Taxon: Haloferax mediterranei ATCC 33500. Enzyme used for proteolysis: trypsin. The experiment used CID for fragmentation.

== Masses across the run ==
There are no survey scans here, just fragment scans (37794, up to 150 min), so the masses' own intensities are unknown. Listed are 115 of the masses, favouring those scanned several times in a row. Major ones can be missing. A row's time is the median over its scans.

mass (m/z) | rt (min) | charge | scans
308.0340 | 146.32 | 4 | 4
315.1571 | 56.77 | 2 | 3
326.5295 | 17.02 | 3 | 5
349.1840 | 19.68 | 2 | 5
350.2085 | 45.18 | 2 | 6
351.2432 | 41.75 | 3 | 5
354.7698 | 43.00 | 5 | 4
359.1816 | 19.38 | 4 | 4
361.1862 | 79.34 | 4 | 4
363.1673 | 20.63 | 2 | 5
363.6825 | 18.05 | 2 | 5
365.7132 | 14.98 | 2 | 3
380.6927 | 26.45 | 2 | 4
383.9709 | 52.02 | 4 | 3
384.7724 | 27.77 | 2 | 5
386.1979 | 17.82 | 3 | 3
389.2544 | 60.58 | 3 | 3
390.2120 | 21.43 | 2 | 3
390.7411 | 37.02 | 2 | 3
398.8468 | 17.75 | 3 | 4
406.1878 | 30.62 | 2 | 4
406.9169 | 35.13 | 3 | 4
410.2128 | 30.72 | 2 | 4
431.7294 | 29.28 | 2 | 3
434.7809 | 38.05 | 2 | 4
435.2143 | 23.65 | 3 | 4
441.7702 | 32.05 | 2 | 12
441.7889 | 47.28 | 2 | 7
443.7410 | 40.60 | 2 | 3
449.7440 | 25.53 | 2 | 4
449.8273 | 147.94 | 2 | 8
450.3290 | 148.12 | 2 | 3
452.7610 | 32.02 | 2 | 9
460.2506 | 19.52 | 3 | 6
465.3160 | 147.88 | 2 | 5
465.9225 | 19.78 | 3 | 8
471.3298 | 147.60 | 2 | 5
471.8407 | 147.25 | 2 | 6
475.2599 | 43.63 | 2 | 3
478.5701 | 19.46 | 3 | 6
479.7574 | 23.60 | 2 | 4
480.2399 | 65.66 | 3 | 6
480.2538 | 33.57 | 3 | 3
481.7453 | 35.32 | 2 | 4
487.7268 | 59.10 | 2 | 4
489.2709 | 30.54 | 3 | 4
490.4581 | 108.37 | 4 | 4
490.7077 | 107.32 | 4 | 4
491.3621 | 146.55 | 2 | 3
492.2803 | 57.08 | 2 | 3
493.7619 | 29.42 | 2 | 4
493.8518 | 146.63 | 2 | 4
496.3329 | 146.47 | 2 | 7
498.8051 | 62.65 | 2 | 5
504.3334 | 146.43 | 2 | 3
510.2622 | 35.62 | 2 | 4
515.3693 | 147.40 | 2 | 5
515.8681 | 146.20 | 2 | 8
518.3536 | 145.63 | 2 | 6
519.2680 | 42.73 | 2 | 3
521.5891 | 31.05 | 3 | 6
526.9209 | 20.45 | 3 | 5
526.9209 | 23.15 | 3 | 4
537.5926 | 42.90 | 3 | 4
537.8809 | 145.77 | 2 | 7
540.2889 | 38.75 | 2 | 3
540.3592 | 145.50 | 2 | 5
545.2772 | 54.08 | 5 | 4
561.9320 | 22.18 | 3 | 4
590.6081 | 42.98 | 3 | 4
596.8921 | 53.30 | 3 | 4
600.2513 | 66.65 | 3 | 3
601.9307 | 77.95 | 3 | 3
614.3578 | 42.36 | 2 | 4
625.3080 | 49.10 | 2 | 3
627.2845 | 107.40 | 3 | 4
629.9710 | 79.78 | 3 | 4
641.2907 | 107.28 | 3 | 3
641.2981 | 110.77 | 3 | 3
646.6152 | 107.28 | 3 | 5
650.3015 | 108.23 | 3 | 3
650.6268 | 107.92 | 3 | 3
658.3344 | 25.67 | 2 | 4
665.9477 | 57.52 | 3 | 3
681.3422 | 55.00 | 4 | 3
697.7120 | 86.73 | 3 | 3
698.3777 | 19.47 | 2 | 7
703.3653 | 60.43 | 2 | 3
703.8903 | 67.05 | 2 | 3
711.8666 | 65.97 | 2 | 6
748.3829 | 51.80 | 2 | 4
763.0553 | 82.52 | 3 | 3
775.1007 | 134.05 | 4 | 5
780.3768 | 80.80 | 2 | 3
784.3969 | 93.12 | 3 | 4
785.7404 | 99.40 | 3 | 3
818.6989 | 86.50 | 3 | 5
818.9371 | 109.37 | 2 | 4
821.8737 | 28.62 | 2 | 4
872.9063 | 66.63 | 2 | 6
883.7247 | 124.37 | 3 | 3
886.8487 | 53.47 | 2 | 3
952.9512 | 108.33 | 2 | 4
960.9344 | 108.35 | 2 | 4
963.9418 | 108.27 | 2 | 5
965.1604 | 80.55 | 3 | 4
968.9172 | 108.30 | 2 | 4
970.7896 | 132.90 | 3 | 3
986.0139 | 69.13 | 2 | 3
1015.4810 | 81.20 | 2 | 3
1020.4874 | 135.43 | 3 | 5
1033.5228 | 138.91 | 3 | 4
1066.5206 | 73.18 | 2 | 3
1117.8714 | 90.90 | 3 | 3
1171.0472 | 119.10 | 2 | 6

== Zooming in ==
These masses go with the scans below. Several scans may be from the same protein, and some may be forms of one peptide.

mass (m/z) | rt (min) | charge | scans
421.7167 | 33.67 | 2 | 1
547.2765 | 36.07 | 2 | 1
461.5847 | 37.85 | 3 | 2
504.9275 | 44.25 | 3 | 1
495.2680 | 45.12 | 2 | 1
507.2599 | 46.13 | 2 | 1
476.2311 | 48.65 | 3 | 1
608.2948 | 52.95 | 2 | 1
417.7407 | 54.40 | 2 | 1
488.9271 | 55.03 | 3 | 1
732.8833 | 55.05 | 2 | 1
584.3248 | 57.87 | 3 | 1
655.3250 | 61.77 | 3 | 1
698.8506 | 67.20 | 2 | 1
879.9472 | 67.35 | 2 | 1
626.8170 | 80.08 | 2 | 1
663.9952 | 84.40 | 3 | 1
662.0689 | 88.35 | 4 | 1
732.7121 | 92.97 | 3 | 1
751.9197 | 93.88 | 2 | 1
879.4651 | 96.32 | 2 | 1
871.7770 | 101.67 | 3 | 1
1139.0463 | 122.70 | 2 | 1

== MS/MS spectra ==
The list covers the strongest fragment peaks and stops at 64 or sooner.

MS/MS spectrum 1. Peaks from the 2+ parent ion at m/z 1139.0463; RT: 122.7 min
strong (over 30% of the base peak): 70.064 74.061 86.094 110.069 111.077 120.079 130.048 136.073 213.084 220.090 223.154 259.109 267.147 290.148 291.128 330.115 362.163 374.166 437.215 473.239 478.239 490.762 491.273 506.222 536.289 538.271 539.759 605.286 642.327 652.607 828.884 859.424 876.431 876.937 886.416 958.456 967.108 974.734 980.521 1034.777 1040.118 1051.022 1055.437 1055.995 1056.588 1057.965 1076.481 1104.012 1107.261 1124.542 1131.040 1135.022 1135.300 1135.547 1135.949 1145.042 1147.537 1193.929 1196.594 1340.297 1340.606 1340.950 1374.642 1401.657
Peaks accounted for:
- Imm-L/I, 86.094
- Imm-F, 120.079
- Imm-Y, 136.073
- y2, 220.090
- y3, 291.128
- y4, 362.163
- y6, 506.222
- y7, 605.286
- b8-NH3, 859.424
- b8, 876.431
ID: IEAYSQIADFLEEYVGSAASN (confidence 90%)
Protein: Dipeptidyl aminopeptidase/acylaminoacyl peptidase (dap2, I3R2R2)

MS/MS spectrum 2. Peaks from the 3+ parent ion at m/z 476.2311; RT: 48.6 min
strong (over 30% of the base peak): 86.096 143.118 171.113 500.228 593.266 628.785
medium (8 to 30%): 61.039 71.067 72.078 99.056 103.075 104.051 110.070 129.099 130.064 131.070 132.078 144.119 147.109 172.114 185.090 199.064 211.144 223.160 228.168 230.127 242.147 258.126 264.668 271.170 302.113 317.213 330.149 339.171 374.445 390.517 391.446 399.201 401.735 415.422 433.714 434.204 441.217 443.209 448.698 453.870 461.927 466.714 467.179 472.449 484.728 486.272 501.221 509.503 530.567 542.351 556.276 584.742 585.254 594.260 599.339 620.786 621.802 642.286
Peaks accounted for:
- Imm-L/I, 86.096
- Imm-H, 110.070
- a2, 143.118
- a2 13C, 144.119
- b2, 171.113
- b2 13C, 172.114
- b3, 242.147
- y7-H2O++, 433.714
- y7-NH3++, 434.204
- y8++, 500.228
- y9++, 593.266
- y10++, 628.785
- y5, 642.286
ID: GIAWDEINEHSR (confidence 90%)
Protein: Tryptophan--tRNA ligase (trpS, I3R8P9)

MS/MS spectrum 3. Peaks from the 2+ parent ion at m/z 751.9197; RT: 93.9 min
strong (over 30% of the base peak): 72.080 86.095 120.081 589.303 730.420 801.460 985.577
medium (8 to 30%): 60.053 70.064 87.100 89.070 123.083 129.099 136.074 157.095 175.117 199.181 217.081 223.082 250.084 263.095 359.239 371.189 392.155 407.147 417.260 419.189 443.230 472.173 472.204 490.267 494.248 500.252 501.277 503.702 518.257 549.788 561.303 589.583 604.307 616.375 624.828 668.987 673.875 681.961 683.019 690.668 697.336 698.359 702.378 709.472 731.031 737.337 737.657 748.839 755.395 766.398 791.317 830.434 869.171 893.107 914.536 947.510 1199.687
Peaks accounted for:
- Imm-V, 72.080
- Imm-L/I, 86.095
- Imm-F, 120.081
- b2, 157.095
- y1, 175.117
- y3, 359.239
- b4, 419.189
- a5, 490.267
- b5-H2O, 500.252
- b5, 518.257
- a6, 561.303
- b6, 589.303
- y6, 616.375
- y13++, 673.875
- b7, 702.378
- y7, 730.420
- b8-H2O, 755.395
- y8, 801.460
- y9, 914.536
- y10, 985.577
- y12, 1199.687
ID: GVFDVALANTVGAIR (confidence 99%)
Protein: Hydantoinase/oxoprolinase family protein (hyuA, I3R9W6)

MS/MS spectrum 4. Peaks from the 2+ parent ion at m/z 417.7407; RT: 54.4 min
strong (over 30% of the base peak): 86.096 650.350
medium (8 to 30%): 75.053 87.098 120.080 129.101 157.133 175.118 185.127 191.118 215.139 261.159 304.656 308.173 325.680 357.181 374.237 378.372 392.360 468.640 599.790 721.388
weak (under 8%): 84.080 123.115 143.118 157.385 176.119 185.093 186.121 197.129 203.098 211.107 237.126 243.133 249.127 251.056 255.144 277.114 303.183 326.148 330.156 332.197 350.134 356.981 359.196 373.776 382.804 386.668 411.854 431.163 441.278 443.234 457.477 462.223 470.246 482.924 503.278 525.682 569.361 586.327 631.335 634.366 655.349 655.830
Peaks accounted for:
- Imm-K-NH3, 84.080
- Imm-L/I, 86.096
- Imm-F, 120.080
- y1-H2O, 129.101
- a2, 157.133
- b2, 185.127
- int(EL-CO), 215.139
- int(EL), 243.133
- y3, 261.159
- y6++, 325.680
- b3, 332.197
- y4, 374.237
- b4-H2O, 443.234
- y5, 503.278
- b6, 631.335
- y6, 650.350
- y7, 721.388
ID: LAFELGGK (confidence 99%)
Protein: Tryptophan--tRNA ligase (trpS, I3R8P9)

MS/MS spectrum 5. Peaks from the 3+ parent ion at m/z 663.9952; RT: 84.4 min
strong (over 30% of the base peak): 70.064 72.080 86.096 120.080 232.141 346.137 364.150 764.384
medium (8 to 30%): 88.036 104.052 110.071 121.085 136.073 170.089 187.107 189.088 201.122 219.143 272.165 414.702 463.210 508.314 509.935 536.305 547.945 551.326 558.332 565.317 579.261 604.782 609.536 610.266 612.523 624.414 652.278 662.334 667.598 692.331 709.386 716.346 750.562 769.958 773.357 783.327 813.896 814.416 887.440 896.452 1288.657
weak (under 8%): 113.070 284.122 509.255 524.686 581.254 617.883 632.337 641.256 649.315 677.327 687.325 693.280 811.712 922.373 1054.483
Peaks accounted for:
- Imm-P, 70.064
- Imm-V, 72.080
- Imm-L/I, 86.096
- Imm-H, 110.071
- Imm-F, 120.080
- Imm-Y, 136.073
- a2, 189.088
- y2, 232.141
- b3-H2O, 346.137
- b3, 364.150
- b4, 463.210
- int(PPELV), 536.305
- y6, 692.331
- y13++, 764.384
- y15++, 887.440
ID: DTFVPPELVHYPTFDGR (confidence 85%)
Protein: Dipeptidyl aminopeptidase/acylaminoacyl peptidase (dap2, I3R2R2)

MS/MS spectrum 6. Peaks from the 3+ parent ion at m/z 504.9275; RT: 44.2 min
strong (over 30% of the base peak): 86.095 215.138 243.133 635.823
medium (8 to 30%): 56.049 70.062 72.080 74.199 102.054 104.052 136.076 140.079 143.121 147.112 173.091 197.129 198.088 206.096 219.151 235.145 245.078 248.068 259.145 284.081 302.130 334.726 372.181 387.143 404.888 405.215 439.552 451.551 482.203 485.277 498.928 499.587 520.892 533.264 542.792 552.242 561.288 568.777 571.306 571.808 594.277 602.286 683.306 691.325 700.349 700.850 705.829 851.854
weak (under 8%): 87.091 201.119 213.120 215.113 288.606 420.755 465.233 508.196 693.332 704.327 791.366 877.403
Peaks accounted for:
- Imm-P, 70.062
- Imm-L/I, 86.095
- Imm-E, 102.054
- y2-NH3, 215.113
- a2, 215.138
- b2, 243.133
- int(DE), 245.078
- b3, 372.181
- y7++, 420.755
- y8++, 485.277
- precursor-H2O+++, 498.928
- y9++, 542.792
- y10++, 571.306
- y10++ 13C, 571.808
- y11++, 635.823
- y12++, 700.349
- y12++ 13C, 700.850
ID: LEEGDELELRPGR (confidence 99%)
Protein: Translation initiation factor 2 subunit gamma (eif2G, I3R625)

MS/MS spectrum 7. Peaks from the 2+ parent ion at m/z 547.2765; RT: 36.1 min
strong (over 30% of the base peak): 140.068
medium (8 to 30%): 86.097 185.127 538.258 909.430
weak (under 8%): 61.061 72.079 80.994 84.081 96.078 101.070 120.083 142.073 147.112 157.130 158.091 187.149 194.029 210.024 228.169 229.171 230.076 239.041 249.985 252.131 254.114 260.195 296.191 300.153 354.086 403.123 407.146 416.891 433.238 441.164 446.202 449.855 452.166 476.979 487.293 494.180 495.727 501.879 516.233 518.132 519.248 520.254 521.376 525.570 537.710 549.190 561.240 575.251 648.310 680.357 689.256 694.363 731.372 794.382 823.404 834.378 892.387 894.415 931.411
Peaks accounted for:
- Imm-K-NH3, 84.081
- Imm-L/I, 86.097
- Imm-Q, 101.070
- y1, 147.112
- a2, 157.130
- b2, 185.127
- y2, 260.195
- b3, 300.153
- y5, 680.357
- y7-NH3, 892.387
- y7, 909.430
ID: ALDNYEQIK (confidence 90%)
Protein: Translation initiation factor 2 subunit gamma (eif2G, I3R625)

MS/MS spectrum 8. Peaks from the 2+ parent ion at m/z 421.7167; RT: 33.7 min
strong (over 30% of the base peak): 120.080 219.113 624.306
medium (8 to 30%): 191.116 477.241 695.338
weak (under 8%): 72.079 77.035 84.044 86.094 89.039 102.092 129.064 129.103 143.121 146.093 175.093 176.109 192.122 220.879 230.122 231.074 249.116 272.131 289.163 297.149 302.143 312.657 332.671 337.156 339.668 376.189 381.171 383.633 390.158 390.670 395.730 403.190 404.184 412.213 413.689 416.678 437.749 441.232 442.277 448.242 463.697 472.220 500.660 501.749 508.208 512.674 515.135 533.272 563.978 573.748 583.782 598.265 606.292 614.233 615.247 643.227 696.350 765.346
Peaks accounted for:
- Imm-F, 120.080
- a2, 191.116
- a2 13C, 192.122
- b2, 219.113
- y4-H2O++, 230.122
- y2-NH3, 272.131
- y2, 289.163
- y5++, 312.657
- y6-NH3++, 339.668
- y3, 376.189
- y4, 477.241
- y5-H2O, 606.292
- y5, 624.306
- y6, 695.338
ID: FAFTSNR (confidence 90%)
Protein: Dipeptidyl aminopeptidase/acylaminoacyl peptidase (dap2, I3R2R2)

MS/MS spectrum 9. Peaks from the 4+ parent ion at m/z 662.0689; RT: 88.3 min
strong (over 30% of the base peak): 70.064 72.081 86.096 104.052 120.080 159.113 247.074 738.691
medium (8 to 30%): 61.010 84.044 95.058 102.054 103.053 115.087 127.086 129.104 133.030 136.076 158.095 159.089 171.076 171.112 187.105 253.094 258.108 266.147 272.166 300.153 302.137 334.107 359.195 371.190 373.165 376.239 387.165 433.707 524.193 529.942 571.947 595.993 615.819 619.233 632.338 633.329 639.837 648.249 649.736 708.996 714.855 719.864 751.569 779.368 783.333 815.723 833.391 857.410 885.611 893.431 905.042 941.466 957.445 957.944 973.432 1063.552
Peaks accounted for:
- Imm-P, 70.064
- Imm-V, 72.081
- Imm-E-H2O, 84.044
- Imm-L/I, 86.096
- Imm-E, 102.054
- Imm-M, 104.052
- Imm-W, 159.089
- b2, 247.074
- int(EAG), 258.108
- int(ADI), 300.153
- b3, 334.107
- y3, 359.195
- int(IEAG), 371.190
- y15+++, 571.947
- b6, 619.233
- y12++, 714.855
- y13++, 779.368
- y15++, 857.410
- y17++, 957.445
- y17++ 13C, 957.944
ID: MDSVADIEAGVEWLHDHPAVNPDK (confidence 90%)
Protein: Dipeptidyl aminopeptidase/acylaminoacyl peptidase (dap2, I3R2R2)

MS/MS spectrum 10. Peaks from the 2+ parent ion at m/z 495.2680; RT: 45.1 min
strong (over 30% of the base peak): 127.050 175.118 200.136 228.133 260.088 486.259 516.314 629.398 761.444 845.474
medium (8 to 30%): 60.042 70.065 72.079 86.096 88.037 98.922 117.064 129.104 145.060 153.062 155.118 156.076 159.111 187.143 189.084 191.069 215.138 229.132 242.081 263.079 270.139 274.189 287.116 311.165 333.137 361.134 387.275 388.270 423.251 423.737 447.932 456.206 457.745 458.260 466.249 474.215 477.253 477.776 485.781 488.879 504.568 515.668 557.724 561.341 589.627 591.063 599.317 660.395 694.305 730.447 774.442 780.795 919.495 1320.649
Peaks accounted for:
- Imm-V, 72.079
- Imm-L/I, 86.096
- a2, 117.064
- b2-H2O, 127.050
- b2, 145.060
- y1, 175.118
- int(TL-CO), 187.143
- int(TL), 215.138
- b3-H2O, 242.081
- b3, 260.088
- y2, 274.189
- b4, 361.134
- y3, 387.275
- b5-H2O, 456.206
- y8-H2O++, 457.745
- b5, 474.215
- precursor-H2O++, 486.259
- y4, 516.314
- y5, 629.398
- y6, 730.447
- y7, 845.474
ID: GSDTLELVR (confidence 99%)
Protein: Dipeptidyl aminopeptidase/acylaminoacyl peptidase (dap2, I3R2R2)

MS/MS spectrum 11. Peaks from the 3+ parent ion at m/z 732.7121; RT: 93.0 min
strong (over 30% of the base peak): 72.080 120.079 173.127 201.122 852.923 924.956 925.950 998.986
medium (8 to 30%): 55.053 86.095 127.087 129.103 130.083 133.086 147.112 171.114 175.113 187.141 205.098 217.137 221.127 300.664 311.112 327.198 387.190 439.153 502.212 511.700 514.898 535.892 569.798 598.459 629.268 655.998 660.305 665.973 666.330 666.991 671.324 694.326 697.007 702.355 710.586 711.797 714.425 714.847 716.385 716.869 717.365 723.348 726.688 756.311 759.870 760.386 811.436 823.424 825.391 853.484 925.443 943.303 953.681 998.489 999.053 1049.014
Peaks accounted for:
- Imm-V, 72.080
- Imm-L/I, 86.095
- Imm-F, 120.079
- y1-H2O, 129.103
- y1, 147.112
- a2, 173.127
- b2, 201.122
- b6-H2O, 660.305
- precursor-H2O+++, 726.688
- y13++, 759.870
- y7, 823.424
- y14++, 852.923
- y16++, 924.956
- y17++, 998.489
- y17++ 13C, 998.986
- y18++, 1049.014
ID: VTFGSWSPERPELIFGMDK (confidence 90%)
Protein: Dipeptidyl aminopeptidase/acylaminoacyl peptidase (dap2, I3R2R2)

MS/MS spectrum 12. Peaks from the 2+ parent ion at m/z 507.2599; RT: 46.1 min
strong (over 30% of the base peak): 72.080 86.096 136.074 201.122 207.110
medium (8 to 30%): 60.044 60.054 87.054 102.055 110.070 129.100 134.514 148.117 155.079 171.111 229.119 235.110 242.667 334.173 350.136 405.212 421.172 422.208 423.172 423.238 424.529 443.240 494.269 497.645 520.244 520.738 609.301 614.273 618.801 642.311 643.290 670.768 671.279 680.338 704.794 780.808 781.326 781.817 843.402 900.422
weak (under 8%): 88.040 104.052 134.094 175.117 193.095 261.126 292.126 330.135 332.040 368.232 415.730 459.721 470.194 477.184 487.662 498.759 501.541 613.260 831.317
Peaks accounted for:
- Imm-L/I, 86.096
- Imm-D, 88.040
- Imm-Y, 136.074
- b2, 171.111
- y1, 175.117
- b3, 334.173
- int(YAD), 350.136
- b4, 405.212
- int(YADA), 421.172
- y7++, 422.208
- y3, 423.238
- y4, 494.269
- b5, 520.244
- y5, 609.301
- y6, 680.338
- y7, 843.402
- y8, 900.422
ID: LGYADATFR (confidence 99%)
Protein: Translation initiation factor 2 subunit gamma (eif2G, I3R625)

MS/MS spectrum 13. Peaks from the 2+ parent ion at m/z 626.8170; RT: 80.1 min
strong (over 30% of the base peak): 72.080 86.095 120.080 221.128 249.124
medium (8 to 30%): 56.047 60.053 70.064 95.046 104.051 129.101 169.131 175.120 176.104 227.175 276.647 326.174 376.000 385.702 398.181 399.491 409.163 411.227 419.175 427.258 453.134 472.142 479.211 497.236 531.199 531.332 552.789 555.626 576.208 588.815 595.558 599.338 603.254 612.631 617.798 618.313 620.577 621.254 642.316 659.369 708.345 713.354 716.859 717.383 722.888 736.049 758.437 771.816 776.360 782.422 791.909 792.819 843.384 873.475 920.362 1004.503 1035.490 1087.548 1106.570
Peaks accounted for:
- Imm-V, 72.080
- Imm-L/I, 86.095
- Imm-M, 104.051
- Imm-F, 120.080
- y1, 175.120
- a2, 221.128
- int(LL), 227.175
- b2, 249.124
- precursor-NH3++, 618.313
- y5, 659.369
- y6, 758.437
- y7, 873.475
- y8, 1004.503
- y9-H2O, 1087.548
ID: FTMDVELLER (confidence 99%)
Protein: Translation initiation factor 2 subunit gamma (eif2G, I3R625)

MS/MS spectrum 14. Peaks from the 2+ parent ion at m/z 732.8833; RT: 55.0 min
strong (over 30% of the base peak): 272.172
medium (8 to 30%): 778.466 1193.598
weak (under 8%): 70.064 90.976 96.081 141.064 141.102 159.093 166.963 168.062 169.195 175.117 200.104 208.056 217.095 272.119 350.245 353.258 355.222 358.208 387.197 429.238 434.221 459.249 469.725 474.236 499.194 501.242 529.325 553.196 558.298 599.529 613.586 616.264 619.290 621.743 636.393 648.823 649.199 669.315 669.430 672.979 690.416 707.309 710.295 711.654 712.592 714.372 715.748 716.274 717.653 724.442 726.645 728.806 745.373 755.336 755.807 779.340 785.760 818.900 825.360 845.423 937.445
Peaks accounted for:
- Imm-P, 70.064
- a2, 141.102
- y1, 175.117
- y2, 272.172
- y3, 387.197
- y4, 501.242
- b7, 778.466
- y8, 937.445
- b11, 1193.598
ID: APLFVLHGENDPR (confidence 99%)
Protein: Dipeptidyl aminopeptidase/acylaminoacyl peptidase (dap2, I3R2R2)

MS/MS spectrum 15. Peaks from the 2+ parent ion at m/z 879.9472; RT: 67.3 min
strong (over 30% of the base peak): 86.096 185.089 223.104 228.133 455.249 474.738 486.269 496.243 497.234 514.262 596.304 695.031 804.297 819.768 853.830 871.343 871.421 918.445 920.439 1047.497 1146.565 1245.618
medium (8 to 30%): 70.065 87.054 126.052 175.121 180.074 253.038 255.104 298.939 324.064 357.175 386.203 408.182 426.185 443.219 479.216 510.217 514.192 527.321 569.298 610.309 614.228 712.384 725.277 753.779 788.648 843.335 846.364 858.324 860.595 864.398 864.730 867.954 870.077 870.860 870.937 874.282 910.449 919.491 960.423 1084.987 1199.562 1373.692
Peaks accounted for:
- Imm-L/I, 86.096
- Imm-N, 87.054
- y1, 175.121
- b2, 228.133
- b4, 386.203
- b5, 443.219
- a6, 486.269
- b6-H2O, 496.243
- b6-NH3, 497.234
- b6, 514.262
- b7-NH3, 596.304
- precursor-H2O++, 870.937
- precursor-NH3++, 871.421
- y8, 918.445
- y9, 1047.497
- y10, 1146.565
- y11, 1245.618
- y13, 1373.692
ID: LNASGAVVEELDTDAVR (confidence 99%)
Protein: Hydantoinase/oxoprolinase family protein (hyuA, I3R9W6)

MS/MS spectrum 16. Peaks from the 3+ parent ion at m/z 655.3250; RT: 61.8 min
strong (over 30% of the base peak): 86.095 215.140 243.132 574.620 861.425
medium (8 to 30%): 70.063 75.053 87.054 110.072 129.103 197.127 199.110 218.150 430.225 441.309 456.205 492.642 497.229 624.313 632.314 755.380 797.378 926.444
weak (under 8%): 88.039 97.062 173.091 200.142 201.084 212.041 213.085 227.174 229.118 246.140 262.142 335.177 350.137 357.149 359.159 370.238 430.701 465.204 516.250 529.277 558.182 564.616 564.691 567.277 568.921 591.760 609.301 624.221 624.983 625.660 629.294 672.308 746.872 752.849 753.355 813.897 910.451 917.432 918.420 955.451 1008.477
Peaks accounted for:
- Imm-P, 70.063
- Imm-L/I, 86.095
- Imm-N, 87.054
- Imm-D, 88.039
- Imm-H, 110.072
- y1-H2O, 129.103
- int(PD), 213.085
- a2, 215.140
- y2, 218.150
- b2, 243.132
- y4, 430.225
- int(PDSGV), 456.205
- int(TEHP), 465.204
- y5, 567.277
- y14-NH3++, 746.872
- y14++, 755.380
- y7, 797.378
- y16++, 861.425
- y8, 910.451
- y17-NH3++, 917.432
ID: LEPDSGVIENLTEHPDAK (confidence 90%)
Protein: Dipeptidyl aminopeptidase/acylaminoacyl peptidase (dap2, I3R2R2)

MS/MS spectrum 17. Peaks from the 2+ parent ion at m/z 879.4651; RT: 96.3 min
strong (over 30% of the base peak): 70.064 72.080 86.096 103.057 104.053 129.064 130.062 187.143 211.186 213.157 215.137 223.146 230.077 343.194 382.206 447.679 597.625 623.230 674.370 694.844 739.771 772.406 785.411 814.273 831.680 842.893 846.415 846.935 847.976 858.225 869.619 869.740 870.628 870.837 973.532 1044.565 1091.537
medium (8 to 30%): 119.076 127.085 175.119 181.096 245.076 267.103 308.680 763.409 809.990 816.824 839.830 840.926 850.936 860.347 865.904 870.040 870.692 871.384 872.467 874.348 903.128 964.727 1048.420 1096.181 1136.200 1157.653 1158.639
Peaks accounted for:
- Imm-L/I, 86.096
- a2, 187.143
- b2, 215.137
- b4, 343.194
- b5-H2O, 382.206
- y6, 674.370
- y16-H2O++, 763.409
- y16++, 772.406
- b10, 785.411
- y8, 973.532
- y9, 1044.565
- y10, 1157.653
ID: TIGAGGGSIAWLDGELLK (confidence 90%)
Protein: Hydantoinase/oxoprolinase family protein (hyuA, I3R9W6)

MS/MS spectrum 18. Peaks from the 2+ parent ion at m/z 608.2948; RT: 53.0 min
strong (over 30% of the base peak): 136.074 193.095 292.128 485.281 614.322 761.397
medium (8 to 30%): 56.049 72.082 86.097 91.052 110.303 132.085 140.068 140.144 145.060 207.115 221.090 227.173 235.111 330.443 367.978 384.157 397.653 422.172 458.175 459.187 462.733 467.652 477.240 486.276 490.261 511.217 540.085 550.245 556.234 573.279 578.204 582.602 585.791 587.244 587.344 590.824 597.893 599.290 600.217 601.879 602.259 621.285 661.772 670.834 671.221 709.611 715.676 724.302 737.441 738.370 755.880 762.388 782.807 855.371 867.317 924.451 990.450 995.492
Peaks accounted for:
- Imm-V, 72.082
- Imm-Y, 136.074
- a2, 193.095
- b2, 221.090
- b3, 292.128
- y7++, 462.733
- y4, 485.281
- int(AYFE), 511.217
- precursor-H2O++, 599.290
- b5, 602.259
- y5, 614.322
- y6, 761.397
- y7, 924.451
- y8, 995.492
ID: GYAYFEPNVR (confidence 99%)
Protein: Dipeptidyl aminopeptidase/acylaminoacyl peptidase (dap2, I3R2R2)

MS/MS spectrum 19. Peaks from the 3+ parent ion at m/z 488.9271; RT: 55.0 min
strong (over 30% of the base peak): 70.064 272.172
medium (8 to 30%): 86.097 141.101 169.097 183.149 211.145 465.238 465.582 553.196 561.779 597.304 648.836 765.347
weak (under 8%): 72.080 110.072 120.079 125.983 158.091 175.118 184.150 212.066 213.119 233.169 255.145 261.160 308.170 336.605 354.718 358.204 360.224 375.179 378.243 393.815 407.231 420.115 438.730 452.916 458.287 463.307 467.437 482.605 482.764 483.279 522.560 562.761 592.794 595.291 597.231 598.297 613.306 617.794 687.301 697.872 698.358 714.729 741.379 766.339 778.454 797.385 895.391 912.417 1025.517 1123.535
Same neutral mass as scan 14, in a different charge state and at about the same time. Recurring here: that scan's b7, y1 and y2.
Peaks accounted for:
- Imm-P, 70.064
- Imm-V, 72.080
- Imm-L/I, 86.097
- Imm-H, 110.072
- Imm-F, 120.079
- a2, 141.101
- y1-NH3, 158.091
- b2, 169.097
- y1, 175.118
- int(PL-CO), 183.149
- int(PL), 211.145
- y2-NH3, 255.145
- int(LF), 261.160
- y2, 272.172
- int(LHG), 308.170
- int(LFV), 360.224
- b9++, 482.764
- b11++, 597.304
- y11++, 648.836
- y6, 687.301
- b7, 778.454
ID: APLFVLHGENDPR (confidence 90%)
Protein: Dipeptidyl aminopeptidase/acylaminoacyl peptidase (dap2, I3R2R2)

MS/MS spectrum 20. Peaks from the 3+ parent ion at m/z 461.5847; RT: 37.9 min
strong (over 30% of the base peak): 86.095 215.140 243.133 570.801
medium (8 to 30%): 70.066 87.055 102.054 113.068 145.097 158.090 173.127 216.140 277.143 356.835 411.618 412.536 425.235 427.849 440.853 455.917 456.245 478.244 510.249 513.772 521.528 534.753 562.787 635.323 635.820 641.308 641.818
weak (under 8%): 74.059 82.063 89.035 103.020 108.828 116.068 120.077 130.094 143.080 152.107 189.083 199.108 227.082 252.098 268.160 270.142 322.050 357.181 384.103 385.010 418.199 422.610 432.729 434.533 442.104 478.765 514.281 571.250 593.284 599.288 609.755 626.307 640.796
Peaks accounted for:
- Imm-P, 70.066
- Imm-L/I, 86.095
- Imm-N, 87.055
- Imm-E, 102.054
- y1-NH3, 158.090
- a2, 215.140
- b2, 243.133
- b3, 357.181
- y9++, 513.772
- y10++, 570.801
- y11-H2O++, 626.307
- y11++, 635.323
- y11++ 13C, 635.820
ID: LENAGMEPLRPR (confidence 80%)
Protein: Tryptophan--tRNA ligase (trpS, I3R8P9), if the peptide is right

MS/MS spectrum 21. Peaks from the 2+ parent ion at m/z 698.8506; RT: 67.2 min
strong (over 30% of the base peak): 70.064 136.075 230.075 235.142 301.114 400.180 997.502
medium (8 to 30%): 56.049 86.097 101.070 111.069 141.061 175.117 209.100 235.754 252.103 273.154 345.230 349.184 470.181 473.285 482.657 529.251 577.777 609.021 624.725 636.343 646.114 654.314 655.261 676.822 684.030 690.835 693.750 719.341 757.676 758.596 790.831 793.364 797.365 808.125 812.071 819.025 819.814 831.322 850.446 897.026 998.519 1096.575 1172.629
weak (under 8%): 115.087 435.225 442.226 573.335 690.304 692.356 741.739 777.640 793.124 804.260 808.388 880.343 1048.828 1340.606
Peaks accounted for:
- Imm-Q, 101.070
- Imm-Y, 136.075
- y1, 175.117
- b2, 230.075
- b3, 301.114
- b4, 400.180
- y4, 473.285
- y5, 636.343
- y7, 850.446
- y8, 997.502
- y9, 1096.575
ID: DNAVFDVYVQAR (confidence 99%)
Protein: Dipeptidyl aminopeptidase/acylaminoacyl peptidase (dap2, I3R2R2)

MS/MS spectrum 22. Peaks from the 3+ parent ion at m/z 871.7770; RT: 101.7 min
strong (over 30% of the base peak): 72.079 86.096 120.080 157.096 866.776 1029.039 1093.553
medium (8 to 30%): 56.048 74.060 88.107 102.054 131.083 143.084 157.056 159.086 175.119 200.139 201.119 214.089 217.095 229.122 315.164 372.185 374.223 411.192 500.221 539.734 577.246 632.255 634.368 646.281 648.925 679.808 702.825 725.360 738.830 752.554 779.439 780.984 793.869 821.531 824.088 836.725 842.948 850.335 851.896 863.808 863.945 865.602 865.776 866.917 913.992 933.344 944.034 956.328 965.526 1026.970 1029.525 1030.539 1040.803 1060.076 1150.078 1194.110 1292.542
Peaks accounted for:
- Imm-V, 72.079
- Imm-T, 74.060
- Imm-L/I, 86.096
- Imm-E, 102.054
- Imm-F, 120.080
- b2, 157.096
- y1, 175.119
- a3, 200.139
- b4, 315.164
- precursor-H2O+++, 865.776
- y17++, 913.992
- y19++, 1029.039
- y20++, 1093.553
- y21++, 1150.078
ID: VGASLEETEAFVHGTTLGLNAVLER (confidence 90%)
Protein: Hydantoinase/oxoprolinase family protein (hyuA, I3R9W6)

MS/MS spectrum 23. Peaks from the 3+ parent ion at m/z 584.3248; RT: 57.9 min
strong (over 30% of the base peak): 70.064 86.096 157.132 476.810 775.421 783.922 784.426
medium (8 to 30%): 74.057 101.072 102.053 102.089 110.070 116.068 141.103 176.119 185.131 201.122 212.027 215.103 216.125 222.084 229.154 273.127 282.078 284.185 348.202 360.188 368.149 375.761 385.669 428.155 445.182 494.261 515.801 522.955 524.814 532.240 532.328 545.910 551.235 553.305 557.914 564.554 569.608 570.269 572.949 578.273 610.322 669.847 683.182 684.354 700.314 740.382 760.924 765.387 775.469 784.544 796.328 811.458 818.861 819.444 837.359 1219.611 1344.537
Peaks accounted for:
- Imm-P, 70.064
- Imm-L/I, 86.096
- Imm-Q, 101.072
- Imm-H, 110.070
- a2, 157.132
- b2, 185.131
- int(PLH), 348.202
- y13+++, 522.955
- b5, 532.328
- y10++, 610.322
- y11-H2O++, 669.847
- y13-NH3++, 775.421
- y13++, 783.922
- y13++ 13C, 784.426
- y14++, 819.444
ID: IAPLHPLQNNTLTYR (confidence 60%)
Protein: ABC transporter substrate-binding protein (HFX_2173, I3R6K2), if the peptide is right

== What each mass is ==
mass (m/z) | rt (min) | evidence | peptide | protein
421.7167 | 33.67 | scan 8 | FAFTSNR | dap2
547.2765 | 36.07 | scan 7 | ALDNYEQIK | eif2G
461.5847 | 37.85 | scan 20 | LENAGMEPLRPR (uncertain) | trpS, if the peptide is right
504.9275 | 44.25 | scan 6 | LEEGDELELRPGR | eif2G
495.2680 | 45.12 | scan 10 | GSDTLELVR | dap2
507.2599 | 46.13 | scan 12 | LGYADATFR | eif2G
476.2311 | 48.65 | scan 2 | GIAWDEINEHSR | trpS
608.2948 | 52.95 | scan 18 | GYAYFEPNVR | dap2
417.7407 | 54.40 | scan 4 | LAFELGGK | trpS
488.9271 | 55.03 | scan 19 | APLFVLHGENDPR | dap2
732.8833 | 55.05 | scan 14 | APLFVLHGENDPR | dap2
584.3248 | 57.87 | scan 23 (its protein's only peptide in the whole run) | IAPLHPLQNNTLTYR (uncertain) | ABC transporter substrate-binding protein (I3R6K2), if the peptide is right (rests on one peptide)
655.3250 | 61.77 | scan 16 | LEPDSGVIENLTEHPDAK | dap2
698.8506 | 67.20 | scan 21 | DNAVFDVYVQAR | dap2
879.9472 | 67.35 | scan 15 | LNASGAVVEELDTDAVR | hyuA
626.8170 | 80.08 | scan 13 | FTMDVELLER | eif2G
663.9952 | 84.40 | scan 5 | DTFVPPELVHYPTFDGR | dap2
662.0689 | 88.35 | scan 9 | MDSVADIEAGVEWLHDHPAVNPDK | dap2
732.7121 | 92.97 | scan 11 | VTFGSWSPERPELIFGMDK | dap2
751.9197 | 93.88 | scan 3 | GVFDVALANTVGAIR | hyuA
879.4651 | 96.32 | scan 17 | TIGAGGGSIAWLDGELLK | hyuA
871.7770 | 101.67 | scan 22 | VGASLEETEAFVHGTTLGLNAVLER | hyuA
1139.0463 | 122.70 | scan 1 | IEAYSQIADFLEEYVGSAASN | dap2

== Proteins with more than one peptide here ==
- Scans 1, 5, 8, 9, 10, 11, 14, 16, 18, 19 and 21: 10 peptides of Dipeptidyl aminopeptidase/acylaminoacyl peptidase (dap2, I3R2R2). These scans cover residues 59-77, 88-105, 118-124, 126-137, 220-228, 344-360, 406-415, 434-457, 536-548 and 586-606 of its 606 residues.
- Scans 2 and 4: 2 peptides of Tryptophan--tRNA ligase (trpS, I3R8P9). These scans cover residues 133-144 and 174-181 of its 529 residues. Scan 20 may belong here too.
- Scans 3, 15, 17 and 22: 4 peptides of Hydantoinase/oxoprolinase family protein (hyuA, I3R9W6). These scans cover residues 54-78, 131-147, 329-346 and 419-433 of its 684 residues.
- Scans 6, 7, 12 and 13: 4 peptides of Translation initiation factor 2 subunit gamma (eif2G, I3R625). These scans cover residues 50-58, 157-165, 245-257 and 327-336 of its 411 residues.